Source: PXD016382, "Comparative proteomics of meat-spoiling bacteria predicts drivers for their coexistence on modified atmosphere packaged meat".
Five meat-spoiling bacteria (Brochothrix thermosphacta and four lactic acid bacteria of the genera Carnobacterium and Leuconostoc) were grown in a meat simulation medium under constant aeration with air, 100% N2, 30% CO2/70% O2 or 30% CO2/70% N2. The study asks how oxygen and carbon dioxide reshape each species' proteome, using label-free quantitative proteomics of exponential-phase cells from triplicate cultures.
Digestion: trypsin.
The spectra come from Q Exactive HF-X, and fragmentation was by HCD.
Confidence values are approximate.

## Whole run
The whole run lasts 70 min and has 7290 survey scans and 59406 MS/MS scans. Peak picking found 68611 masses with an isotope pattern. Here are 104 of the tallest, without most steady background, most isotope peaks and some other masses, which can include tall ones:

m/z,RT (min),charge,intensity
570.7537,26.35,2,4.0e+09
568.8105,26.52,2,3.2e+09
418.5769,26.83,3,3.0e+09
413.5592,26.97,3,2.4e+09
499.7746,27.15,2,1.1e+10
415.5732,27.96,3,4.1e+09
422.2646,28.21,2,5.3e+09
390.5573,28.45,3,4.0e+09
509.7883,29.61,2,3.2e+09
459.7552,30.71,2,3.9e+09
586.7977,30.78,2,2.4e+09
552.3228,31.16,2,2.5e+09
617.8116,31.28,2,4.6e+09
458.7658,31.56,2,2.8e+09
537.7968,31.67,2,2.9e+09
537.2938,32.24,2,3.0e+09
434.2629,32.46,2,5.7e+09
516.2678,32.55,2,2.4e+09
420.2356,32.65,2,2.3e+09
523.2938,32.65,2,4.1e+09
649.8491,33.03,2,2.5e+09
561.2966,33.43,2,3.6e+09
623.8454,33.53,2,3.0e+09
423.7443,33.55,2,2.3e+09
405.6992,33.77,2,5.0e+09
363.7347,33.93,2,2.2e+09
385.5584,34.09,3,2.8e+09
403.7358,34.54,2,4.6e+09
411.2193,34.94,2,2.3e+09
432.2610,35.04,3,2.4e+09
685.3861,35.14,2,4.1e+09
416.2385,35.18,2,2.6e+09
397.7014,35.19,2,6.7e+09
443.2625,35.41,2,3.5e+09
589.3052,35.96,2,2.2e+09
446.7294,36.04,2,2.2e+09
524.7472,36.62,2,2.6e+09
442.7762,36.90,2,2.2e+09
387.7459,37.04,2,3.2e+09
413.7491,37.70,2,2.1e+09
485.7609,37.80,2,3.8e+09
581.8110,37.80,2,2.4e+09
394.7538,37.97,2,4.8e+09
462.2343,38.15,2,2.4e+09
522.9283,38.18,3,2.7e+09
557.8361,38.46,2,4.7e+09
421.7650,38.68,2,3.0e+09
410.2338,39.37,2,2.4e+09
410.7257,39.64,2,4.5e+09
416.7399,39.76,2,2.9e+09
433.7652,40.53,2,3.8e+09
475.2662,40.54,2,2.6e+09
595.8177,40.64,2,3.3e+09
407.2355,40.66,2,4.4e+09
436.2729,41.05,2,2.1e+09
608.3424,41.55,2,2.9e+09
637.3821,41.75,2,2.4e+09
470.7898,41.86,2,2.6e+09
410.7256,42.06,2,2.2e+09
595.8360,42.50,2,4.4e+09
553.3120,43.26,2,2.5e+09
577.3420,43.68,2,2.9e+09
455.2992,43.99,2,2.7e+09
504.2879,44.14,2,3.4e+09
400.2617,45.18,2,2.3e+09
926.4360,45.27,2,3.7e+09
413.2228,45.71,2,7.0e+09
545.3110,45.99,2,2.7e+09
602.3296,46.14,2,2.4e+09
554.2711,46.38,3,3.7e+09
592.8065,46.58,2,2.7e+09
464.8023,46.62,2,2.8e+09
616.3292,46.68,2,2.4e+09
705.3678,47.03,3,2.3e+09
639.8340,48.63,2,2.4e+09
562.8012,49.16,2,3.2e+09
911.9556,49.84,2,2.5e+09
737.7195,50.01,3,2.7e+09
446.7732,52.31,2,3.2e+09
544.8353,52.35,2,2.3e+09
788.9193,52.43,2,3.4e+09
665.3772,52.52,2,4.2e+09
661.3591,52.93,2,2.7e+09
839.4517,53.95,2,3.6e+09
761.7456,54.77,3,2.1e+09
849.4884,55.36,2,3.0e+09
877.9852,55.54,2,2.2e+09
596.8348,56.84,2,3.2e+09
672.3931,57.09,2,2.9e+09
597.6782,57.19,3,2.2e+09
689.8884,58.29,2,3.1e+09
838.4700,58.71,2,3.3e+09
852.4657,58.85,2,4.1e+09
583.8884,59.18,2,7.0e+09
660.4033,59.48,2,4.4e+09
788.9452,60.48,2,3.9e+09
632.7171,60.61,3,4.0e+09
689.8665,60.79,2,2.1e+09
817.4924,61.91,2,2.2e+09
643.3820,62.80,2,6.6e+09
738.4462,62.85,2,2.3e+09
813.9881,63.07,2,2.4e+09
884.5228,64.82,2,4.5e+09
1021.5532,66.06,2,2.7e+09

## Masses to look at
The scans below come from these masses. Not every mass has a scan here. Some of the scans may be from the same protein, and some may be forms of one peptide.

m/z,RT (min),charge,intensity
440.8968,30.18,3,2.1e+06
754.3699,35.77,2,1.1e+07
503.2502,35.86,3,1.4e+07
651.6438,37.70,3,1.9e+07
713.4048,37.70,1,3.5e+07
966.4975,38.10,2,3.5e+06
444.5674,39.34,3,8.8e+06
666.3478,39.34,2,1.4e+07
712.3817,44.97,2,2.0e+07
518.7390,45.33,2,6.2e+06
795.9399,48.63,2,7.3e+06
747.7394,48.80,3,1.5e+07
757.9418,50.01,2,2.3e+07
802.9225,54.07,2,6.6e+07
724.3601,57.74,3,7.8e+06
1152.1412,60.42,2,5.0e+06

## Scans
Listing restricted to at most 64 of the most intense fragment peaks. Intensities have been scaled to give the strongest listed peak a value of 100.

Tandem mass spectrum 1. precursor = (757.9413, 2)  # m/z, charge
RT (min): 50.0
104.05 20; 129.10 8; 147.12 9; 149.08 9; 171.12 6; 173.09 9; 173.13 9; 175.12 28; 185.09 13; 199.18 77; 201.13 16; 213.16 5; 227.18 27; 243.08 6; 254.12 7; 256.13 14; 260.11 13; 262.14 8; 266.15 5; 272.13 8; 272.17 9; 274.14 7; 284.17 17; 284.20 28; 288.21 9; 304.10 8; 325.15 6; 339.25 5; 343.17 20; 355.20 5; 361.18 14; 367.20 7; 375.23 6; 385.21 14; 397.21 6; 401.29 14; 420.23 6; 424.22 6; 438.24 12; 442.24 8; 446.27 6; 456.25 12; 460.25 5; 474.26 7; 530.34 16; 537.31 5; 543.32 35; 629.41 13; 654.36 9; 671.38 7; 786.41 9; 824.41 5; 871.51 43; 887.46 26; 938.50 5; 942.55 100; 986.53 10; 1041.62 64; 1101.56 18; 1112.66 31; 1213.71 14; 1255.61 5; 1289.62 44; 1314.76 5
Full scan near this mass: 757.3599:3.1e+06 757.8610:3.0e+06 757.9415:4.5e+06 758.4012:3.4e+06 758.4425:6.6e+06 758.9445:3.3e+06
Fragment matches: y1 +R (175.12); y2 +I (288.21); y3 +L (401.29); y4 +E (530.34); y5 +V (629.41); y7 +NQ (871.51); y8 +A (942.55); y9 +V (1041.62); y10 +A (1112.66); y11 +T (1213.71); y12 +T (1314.76); b2 +LS (201.13); b5 +TTA (474.26); b3-H2O (284.17); b4-H2O (385.21); b5-H2O (456.25); a2 (173.13); int. TTA-H2O (256.13); int. TAV (272.17); int. TTA (274.14); int. STTA (361.18)
Putative peptide: LSTTAVANQVELIR, probability 99%
Further peaks fit a co-eluting peptide: IIGMDVTDQPALDK, 2+, precursor 758.40. Ions: y1 (147.12); b2 (227.18); y2 (262.14); b3 (284.20); y4 (446.27); y5 (543.32); y6 (671.38); y7 (786.41); y8 (887.46); y9 (986.53); y10 (1101.56); y12 (1289.62)

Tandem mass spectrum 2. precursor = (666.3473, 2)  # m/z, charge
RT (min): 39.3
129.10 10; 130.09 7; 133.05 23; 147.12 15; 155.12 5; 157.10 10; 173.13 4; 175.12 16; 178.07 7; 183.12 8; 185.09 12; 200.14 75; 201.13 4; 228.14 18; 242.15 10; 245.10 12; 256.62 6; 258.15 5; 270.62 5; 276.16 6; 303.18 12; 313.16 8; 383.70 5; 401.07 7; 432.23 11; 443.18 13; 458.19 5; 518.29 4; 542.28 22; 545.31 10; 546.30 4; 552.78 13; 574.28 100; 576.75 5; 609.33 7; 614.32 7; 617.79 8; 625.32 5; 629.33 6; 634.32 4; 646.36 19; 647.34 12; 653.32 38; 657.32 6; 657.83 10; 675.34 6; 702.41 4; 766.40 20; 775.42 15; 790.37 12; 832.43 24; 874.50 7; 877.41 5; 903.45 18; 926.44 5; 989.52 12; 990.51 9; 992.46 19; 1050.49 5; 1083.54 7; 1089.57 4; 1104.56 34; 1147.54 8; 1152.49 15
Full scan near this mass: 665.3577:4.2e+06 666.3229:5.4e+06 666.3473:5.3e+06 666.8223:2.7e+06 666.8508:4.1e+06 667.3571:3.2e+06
Fragment matches: y1 +K (147.12); y2 +E (276.16); y4 +EL (518.29); y6 +KE (775.42); y7 +V (874.50); y8 +D (989.52); y9 +D (1104.56); y9²⁺ (552.78); y10²⁺ +I (609.33); b2 +NI (228.14); b4 +DD (458.19); y1-H2O (129.10); y1-NH3 (130.09); y2-H2O (258.15); y5-H2O (629.33); a2 (200.14); precursor-NH3²⁺ (657.83)
Putative peptide: NIDDVKEELEK, probability 99%

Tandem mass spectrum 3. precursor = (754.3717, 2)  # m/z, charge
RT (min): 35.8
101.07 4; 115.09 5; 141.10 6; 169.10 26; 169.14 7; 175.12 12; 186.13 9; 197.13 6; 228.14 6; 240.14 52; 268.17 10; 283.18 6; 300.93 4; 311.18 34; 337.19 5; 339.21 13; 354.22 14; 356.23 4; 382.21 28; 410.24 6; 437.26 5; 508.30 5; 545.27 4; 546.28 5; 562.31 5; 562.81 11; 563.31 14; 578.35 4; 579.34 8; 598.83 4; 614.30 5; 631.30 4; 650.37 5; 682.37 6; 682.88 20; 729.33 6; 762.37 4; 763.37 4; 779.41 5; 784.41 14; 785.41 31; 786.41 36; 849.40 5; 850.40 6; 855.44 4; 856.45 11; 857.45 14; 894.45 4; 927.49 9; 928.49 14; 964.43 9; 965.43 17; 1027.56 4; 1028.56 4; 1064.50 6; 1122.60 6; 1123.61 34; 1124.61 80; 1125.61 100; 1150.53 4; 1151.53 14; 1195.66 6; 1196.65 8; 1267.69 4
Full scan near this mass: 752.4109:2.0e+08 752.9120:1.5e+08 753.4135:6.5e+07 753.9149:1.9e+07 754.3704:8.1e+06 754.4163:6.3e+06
Fragment matches: y1 +R (175.12); y5 (650.37); y6 +E (779.41); y7 +D (894.45); b5 (614.30); b6 +D (729.33); imm Q (101.07)
Putative peptide: VRQDDDESQIFR, probability 90%
Further peaks fit a co-eluting peptide: GGIQSVDSGQMEAAR, 2+, precursor 753.37. Ions: b3 (228.14); y7 (762.37); y8 (849.40); y9 (964.43); y11 (1150.53)

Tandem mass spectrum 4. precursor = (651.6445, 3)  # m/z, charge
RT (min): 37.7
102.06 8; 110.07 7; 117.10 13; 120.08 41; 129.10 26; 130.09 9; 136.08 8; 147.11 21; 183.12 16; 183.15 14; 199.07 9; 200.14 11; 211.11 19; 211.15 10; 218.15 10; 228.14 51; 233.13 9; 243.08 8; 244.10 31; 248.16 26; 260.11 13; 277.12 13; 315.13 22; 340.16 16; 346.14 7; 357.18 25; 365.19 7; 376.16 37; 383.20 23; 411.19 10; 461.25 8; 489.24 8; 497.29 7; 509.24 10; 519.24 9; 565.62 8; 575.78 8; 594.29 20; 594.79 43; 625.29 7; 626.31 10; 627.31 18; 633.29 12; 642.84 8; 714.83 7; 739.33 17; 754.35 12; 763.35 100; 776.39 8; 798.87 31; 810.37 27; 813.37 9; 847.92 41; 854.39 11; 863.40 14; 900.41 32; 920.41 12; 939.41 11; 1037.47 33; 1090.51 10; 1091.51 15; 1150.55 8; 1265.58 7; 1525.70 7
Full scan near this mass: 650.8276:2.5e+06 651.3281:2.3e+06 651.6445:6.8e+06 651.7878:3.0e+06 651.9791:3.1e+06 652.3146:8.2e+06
Fragment matches: y1 +K (147.11); y2 +T (248.16); y5 +YSE (627.31); y7 +AD (813.37); y8 +S (900.41); y9 +H (1037.47); y9²⁺ (519.24); y10 +I (1150.55); y10²⁺ (575.78); y11 +D (1265.58); y11²⁺ (633.29); y12²⁺ +Y (714.83); y13 +P (1525.70); y13²⁺ (763.35); y14²⁺ +A (798.87); y15²⁺ +E (863.40); y16²⁺ +N (920.41); b2 +IN (228.14); b3 +E (357.18); y1-H2O (129.10); y1-NH3 (130.09); y13-H2O²⁺ (754.35); y15-H2O²⁺ (854.39); b2-NH3 (211.11); b3-NH3 (340.16); b4-NH3 (411.19); a2 (200.14); int. NE (244.10); int. NEA (315.13); int. PYD (376.16); int. PYDI (489.24); int. PYDIH (626.31); imm E (102.06); imm H (110.07); imm Y (136.08)
Putative peptide: INEAPYDIHSADYSETK, probability 99%
Further peaks fit a co-eluting peptide: ESFEANEDFSK, 2+, precursor 651.79. Ions: y5 (625.29); y6 (739.33); y7 (810.37); y8 (939.41)

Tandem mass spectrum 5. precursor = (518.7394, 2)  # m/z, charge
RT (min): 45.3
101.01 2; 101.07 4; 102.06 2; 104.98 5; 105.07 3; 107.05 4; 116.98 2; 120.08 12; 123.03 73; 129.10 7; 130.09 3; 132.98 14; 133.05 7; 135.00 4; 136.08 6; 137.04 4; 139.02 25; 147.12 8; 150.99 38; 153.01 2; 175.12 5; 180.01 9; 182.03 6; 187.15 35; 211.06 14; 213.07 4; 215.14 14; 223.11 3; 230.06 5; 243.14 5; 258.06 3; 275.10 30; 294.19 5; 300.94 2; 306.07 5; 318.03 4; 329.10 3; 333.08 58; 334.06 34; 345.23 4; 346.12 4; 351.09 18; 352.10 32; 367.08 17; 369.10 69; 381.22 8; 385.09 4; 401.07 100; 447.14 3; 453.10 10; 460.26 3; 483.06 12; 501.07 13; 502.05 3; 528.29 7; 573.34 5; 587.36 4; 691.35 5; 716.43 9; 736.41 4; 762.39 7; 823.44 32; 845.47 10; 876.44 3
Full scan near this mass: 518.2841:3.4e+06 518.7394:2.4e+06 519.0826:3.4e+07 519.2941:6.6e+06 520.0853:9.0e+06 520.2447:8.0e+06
Fragment matches: y1 +K (147.12); y2 +F (294.19); y3 +S (381.22); y4 +F (528.29); y5 +Y (691.35); y6 +A (762.39); y7 +N (876.44); b3 +C(+57.02)NA (346.12); y1-H2O (129.10); y1-NH3 (130.09); b2-NH3 (258.06); b3-NH3 (329.10); a1 (133.05); imm F (120.08); imm Y (136.08)
Putative peptide: C(+57.02)NAYFSFK, probability 90%
Further peaks fit a co-eluting peptide: TISYLDAVR, 2+, precursor 519.29. Ions: y1 (175.12); b2 (215.14); y3 (345.23); y4 (460.26); y5 (573.34); y6 (736.41); y7 (823.44)

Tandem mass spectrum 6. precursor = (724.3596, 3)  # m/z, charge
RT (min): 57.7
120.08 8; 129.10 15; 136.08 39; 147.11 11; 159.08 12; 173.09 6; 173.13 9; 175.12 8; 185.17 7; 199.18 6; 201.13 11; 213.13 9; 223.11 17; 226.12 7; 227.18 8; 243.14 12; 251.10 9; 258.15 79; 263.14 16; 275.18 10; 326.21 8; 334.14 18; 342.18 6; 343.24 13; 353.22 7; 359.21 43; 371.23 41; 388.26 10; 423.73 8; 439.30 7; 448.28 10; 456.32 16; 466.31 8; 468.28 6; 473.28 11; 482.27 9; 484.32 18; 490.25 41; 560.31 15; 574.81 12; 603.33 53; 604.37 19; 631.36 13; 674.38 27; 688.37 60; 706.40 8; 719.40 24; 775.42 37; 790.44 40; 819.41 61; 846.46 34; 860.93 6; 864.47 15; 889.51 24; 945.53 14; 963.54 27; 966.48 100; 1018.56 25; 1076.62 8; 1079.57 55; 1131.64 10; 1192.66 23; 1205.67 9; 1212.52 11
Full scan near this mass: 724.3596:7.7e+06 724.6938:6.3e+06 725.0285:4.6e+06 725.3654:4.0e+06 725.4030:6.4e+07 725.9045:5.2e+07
Fragment matches: y1 +R (175.12); y3 +PS (359.21); y4 +M (490.25); y5 +L (603.33); y6 +A (674.38); y7 +T (775.42); y8 +A (846.46); y8²⁺ (423.73); y15²⁺ (860.93); b2 +YS (251.10); b10 (1212.52); y3-NH3 (342.18); b3-H2O (334.14); a2 (223.11); imm Y (136.08)
Putative peptide: YSTVEEMKEDIATALMPSR, probability 99%

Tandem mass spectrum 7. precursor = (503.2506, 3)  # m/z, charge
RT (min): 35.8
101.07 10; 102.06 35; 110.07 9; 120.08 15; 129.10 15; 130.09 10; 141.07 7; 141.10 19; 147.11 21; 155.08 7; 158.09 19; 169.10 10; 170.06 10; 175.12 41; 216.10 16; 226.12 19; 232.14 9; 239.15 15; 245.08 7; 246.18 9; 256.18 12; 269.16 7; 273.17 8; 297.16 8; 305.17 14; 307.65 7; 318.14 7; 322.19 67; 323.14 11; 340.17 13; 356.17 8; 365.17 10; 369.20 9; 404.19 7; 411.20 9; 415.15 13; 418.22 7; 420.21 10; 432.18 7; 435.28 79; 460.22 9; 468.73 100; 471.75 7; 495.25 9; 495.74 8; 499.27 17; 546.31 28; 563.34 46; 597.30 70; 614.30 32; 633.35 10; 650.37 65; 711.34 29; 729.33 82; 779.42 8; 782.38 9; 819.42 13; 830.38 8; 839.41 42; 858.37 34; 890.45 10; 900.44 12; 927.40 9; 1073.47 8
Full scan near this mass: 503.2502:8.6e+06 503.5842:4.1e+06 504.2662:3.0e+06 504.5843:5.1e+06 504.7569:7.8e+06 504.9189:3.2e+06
The same neutral mass as scan 3, in a different charge state and at about the same time. The peaks in common include scan 3's b5, b6, y1, y5 and y6.
Fragment matches: y1 +R (175.12); y2 +F (322.19); y3 +I (435.28); y4 +Q (563.34); y5 +S (650.37); y6 +E (779.42); b2 +VR (256.18); b4 +QD (499.27); b5 +D (614.30); b5²⁺ (307.65); b6 +D (729.33); b6²⁺ (365.17); b7 +E (858.37); b9 +SQ (1073.47); y1-NH3 (158.09); y2-NH3 (305.17); y4-NH3 (546.31); y5-NH3 (633.35); b2-NH3 (239.15); b8-H2O (927.40); a7 (830.38); int. SQ (216.10); int. DE (245.08); imm Q (101.07); imm E (102.06); imm F (120.08)
Putative peptide: VRQDDDESQIFR, probability 99%

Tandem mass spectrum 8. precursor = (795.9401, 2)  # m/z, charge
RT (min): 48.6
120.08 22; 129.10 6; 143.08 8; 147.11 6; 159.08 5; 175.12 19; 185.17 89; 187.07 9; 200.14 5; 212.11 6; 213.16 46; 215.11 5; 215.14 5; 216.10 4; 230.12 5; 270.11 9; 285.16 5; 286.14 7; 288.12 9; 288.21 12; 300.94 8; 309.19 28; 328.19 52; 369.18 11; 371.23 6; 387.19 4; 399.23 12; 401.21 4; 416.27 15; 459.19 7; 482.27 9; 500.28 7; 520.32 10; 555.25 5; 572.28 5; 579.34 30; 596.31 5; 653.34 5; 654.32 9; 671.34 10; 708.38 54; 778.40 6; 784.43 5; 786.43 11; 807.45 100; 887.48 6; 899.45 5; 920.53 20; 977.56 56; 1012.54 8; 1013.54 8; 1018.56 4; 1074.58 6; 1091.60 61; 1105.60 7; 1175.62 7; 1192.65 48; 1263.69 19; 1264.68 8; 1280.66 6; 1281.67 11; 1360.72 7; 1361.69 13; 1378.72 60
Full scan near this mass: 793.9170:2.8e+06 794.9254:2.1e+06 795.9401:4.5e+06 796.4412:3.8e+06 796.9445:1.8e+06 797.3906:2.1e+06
Fragment matches: y1 +R (175.12); y2 +L (288.21); y3 +Q (416.27); y4 +Y (579.34); y5 +E (708.38); y6 +V (807.45); y7 +I (920.53); y8 +G (977.56); y9 +N (1091.60); y10 +T (1192.65); y11 +A (1263.69); y12 +D (1378.72); b2 +IV (213.16); b3 +D (328.19); b4 +A (399.23); b5 +T (500.28); b7 +NG (671.34); b8 +I (784.43); y9-NH3 (1074.58); y10-NH3 (1175.62); y12-NH3 (1361.69); b5-H2O (482.27); b6-H2O (596.31); b7-H2O (653.34); b7-NH3 (654.32); a2 (185.17); a4 (371.23); int. DA-CO (159.08); int. DA (187.07); int. VD (215.11); int. TN (216.10); int. DAT-H2O (270.11); int. NGI (285.16); int. VDA (286.14); int. DAT (288.12); int. VDAT (387.19)
Putative peptide: IVDATNGIVEYQLR, probability 99%

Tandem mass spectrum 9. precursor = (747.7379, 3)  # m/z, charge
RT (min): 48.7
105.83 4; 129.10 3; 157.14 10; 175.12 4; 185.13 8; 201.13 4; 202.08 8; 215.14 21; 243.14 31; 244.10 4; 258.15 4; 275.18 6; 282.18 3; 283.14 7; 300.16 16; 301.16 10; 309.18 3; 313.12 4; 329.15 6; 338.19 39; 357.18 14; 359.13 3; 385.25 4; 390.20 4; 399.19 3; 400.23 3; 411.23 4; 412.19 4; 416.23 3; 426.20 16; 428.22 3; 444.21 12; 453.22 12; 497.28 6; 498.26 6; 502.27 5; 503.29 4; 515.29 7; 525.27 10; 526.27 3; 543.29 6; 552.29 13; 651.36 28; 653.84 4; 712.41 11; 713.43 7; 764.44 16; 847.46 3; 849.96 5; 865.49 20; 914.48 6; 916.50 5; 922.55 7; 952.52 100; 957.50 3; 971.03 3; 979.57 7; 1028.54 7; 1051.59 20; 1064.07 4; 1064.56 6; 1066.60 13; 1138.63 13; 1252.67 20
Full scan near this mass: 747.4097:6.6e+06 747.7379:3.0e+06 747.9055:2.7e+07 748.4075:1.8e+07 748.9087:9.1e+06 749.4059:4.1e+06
Fragment matches: y2 +QK (275.18); y3 +D (390.20); y4 +I (503.29); y6 +PI (713.43); y8 +DE (957.50); y15²⁺ (849.96); y16²⁺ +E (914.48); y17²⁺ +I (971.03); y18²⁺ +D (1028.54); y19²⁺ +A (1064.07); b2 +IA (185.13); b3 +D (300.16); y1-H2O (129.10); y2-NH3 (258.15); a2 (157.14); y19²⁺ 13C (1064.56)
Putative peptide: IADIEGLETNKVDEPIIDQK picked at isotope +1, probability 99%

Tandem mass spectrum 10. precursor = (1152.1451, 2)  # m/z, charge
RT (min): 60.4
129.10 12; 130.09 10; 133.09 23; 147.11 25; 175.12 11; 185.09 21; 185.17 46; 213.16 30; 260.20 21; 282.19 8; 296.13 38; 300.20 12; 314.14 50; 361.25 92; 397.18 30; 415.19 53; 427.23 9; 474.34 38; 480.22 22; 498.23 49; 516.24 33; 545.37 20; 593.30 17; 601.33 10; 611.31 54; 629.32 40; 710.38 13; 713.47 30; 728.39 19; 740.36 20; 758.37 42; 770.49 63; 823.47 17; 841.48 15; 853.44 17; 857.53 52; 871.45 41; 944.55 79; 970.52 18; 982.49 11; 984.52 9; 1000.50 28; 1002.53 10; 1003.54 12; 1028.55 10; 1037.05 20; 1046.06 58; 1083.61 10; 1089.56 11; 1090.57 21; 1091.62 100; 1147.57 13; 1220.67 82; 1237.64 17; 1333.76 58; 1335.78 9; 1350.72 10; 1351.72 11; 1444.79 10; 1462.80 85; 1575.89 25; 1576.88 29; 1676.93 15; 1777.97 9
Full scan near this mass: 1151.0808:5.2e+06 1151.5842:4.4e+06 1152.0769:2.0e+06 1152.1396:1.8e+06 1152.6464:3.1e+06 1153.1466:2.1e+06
Fragment matches: y1 +K (147.11); y2 +L (260.20); y3 +T (361.25); y4 +I (474.34); y5 +A (545.37); y7 +PA (713.47); y8 +G (770.49); y9 +S (857.53); y10 +S (944.55); y11 +F (1091.62); y12 +E (1220.67); y13 +L (1333.76); y14 +E (1462.80); y15 +I (1575.89); y16 +T (1676.93); y17 +T (1777.97); y20²⁺ +PSE (1046.06); b2 +IV (213.16); b7 (728.39); b8 +I (841.48); b9 +E (970.52); b10 +L (1083.61); y1-H2O (129.10); y1-NH3 (130.09); y14-H2O (1444.79); y20-H2O²⁺ (1037.05); b7-H2O (710.38); b8-H2O (823.47); a2 (185.17); int. PS (185.09); int. PSE-H2O (296.13); int. PSE (314.14); int. PSET (415.19); int. PSETT (516.24); int. PSETTI (629.32); y15 13C (1576.88)
Putative peptide: IVPSETTIELEFSSGPAAITLK, probability 95%

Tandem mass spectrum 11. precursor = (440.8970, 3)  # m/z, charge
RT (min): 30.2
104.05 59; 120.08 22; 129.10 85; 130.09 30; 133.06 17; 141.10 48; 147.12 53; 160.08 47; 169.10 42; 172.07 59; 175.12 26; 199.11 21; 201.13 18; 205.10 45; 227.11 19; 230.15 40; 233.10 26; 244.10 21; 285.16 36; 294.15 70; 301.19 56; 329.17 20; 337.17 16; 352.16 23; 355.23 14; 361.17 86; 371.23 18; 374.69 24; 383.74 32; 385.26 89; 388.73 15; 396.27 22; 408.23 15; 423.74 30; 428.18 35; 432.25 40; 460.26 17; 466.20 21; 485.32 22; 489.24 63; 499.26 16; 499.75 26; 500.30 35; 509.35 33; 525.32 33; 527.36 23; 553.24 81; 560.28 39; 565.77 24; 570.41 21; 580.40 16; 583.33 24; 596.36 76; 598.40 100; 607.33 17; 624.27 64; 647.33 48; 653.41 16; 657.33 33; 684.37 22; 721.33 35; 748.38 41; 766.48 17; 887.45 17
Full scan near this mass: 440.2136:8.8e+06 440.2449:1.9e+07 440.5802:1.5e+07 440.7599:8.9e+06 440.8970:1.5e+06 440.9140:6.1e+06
Fragment matches: none made
Putative peptide: unknown

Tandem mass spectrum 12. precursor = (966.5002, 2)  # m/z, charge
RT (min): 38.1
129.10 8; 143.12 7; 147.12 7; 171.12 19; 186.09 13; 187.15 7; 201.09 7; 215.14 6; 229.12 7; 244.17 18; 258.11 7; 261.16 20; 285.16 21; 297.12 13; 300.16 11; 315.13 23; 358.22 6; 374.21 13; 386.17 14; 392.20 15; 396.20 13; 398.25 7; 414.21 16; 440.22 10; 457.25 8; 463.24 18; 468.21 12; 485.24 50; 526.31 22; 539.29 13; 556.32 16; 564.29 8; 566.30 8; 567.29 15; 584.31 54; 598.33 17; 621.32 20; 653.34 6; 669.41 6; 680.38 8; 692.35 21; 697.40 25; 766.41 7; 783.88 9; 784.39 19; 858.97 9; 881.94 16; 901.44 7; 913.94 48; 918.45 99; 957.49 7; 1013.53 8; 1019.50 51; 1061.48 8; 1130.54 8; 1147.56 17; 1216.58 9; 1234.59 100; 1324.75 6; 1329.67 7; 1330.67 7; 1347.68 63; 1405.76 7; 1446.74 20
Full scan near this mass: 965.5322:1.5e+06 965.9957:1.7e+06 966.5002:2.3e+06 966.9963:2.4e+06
Fragment matches: y1 +K (147.12); y2 +N (261.16); y3 +M (392.20); y4 +A (463.24); y5 +T (564.29); y6 +G (621.32); y7 +A (692.35); y9 +PE (918.45); y10 +T (1019.50); y11 +Q (1147.56); y12 +S (1234.59); y13 +I (1347.68); y14 +V (1446.74); b2 +VA (171.12); b3 +E (300.16); b5 +GQ (485.24); b6 +V (584.31); b7 +I (697.40); y1-H2O (129.10); y11-NH3 (1130.54); y12-H2O (1216.58); y13-H2O (1329.67); b5-NH3 (468.21); b6-H2O (566.30); b6-NH3 (567.29); b7-NH3 (680.38); a2 (143.12); a5 (457.25); a6 (556.32); int. GQ (186.09); int. AE (201.09); int. AEG (258.11); int. GQV (285.16); int. EGQ-H2O (297.12); int. EGQ (315.13); int. GQVI (398.25); int. EGQV (414.21); y13-H2O 13C (1330.67)
Putative peptide: VAEGQVISQTPEAGTAMNK picked at isotope +1, probability 99%

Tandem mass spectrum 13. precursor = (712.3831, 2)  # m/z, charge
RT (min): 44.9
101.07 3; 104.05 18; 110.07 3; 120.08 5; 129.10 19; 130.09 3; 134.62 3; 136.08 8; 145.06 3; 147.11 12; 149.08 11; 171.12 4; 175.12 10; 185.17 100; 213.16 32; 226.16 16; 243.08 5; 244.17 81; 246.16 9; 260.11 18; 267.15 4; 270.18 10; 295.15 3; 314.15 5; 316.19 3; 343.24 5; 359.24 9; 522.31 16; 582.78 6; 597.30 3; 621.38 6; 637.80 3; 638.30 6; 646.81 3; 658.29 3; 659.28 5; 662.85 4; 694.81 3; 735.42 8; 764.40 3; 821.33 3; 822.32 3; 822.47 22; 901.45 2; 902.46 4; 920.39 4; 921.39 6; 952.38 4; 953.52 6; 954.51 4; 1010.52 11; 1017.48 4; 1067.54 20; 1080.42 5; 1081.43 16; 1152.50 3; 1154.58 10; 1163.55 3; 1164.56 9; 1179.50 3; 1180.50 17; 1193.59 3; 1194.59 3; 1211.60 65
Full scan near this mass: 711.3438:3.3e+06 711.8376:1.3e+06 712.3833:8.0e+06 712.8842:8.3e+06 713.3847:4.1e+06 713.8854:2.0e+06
Fragment matches: y1 +R (175.12); y2 +A (246.16); y3 +L (359.24); y4 +Y (522.31); y5 +V (621.38); y6 +N (735.42); y9 +GMS (1010.52); y10 +G (1067.54); y11 +S (1154.58); y12 +G (1211.60); y13²⁺ +I (662.85); b2 +VI (213.16); b3 +G (270.18); b10 (902.46); y12-H2O (1193.59); y12-H2O²⁺ (597.30); a2 (185.17); int. GS (145.06); int. IG (171.12); imm M (104.05); imm Y (136.08); y12-H2O 13C (1194.59)
Putative peptide: VIGSGGMSNVYLAR, probability 99%

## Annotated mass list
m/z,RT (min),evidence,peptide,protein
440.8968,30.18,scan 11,unlabelled,-
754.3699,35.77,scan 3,VRQDDDESQIFR,DUF2479 domain-containing protein (A0A1D2L706)
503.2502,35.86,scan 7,VRQDDDESQIFR,DUF2479 domain-containing protein (A0A1D2L706)
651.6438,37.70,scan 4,INEAPYDIHSADYSETK,Serine/threonine-protein kinase PrkC (A0A1D2LDL6)
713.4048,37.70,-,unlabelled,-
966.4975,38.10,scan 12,VAEGQVISQTPEAGTAMNK picked at isotope +1,Serine/threonine-protein kinase PrkC (A0A1D2LDL6)
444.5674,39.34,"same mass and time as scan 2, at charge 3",NIDDVKEELEK,Serine/threonine-protein kinase PrkC (A0A1D2LDL6)
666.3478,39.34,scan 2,NIDDVKEELEK,Serine/threonine-protein kinase PrkC (A0A1D2LDL6)
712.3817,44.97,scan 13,VIGSGGMSNVYLAR,Serine/threonine-protein kinase PrkC (A0A1D2LDL6)
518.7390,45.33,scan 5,C(+57.02)NAYFSFK,DUF2479 domain-containing protein (A0A1D2L706)
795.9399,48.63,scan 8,IVDATNGIVEYQLR,DUF2479 domain-containing protein (A0A1D2L706)
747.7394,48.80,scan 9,IADIEGLETNKVDEPIIDQK picked at isotope +1,Serine/threonine-protein kinase PrkC (A0A1D2LDL6)
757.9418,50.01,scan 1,LSTTAVANQVELIR,DUF2479 domain-containing protein (A0A1D2L706)
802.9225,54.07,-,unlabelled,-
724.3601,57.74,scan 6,YSTVEEMKEDIATALMPSR,Serine/threonine-protein kinase PrkC (A0A1D2LDL6)
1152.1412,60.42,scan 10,IVPSETTIELEFSSGPAAITLK,Serine/threonine-protein kinase PrkC (A0A1D2LDL6)

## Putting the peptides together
- Scans 1, 3, 5, 7 and 8: 4 peptides of DUF2479 domain-containing protein (CNY62_01455, A0A1D2L706). These scans cover residues 8-33, 68-81 and 91-98 of its 797 residues.
- Scans 2, 4, 6, 9, 10, 12 and 13: 7 peptides of Serine/threonine-protein kinase PrkC (CNY62_11790, A0A1D2LDL6). These scans cover residues 16-29, 257-292, 305-324, 442-452, 484-505 and 536-554 of its 672 residues.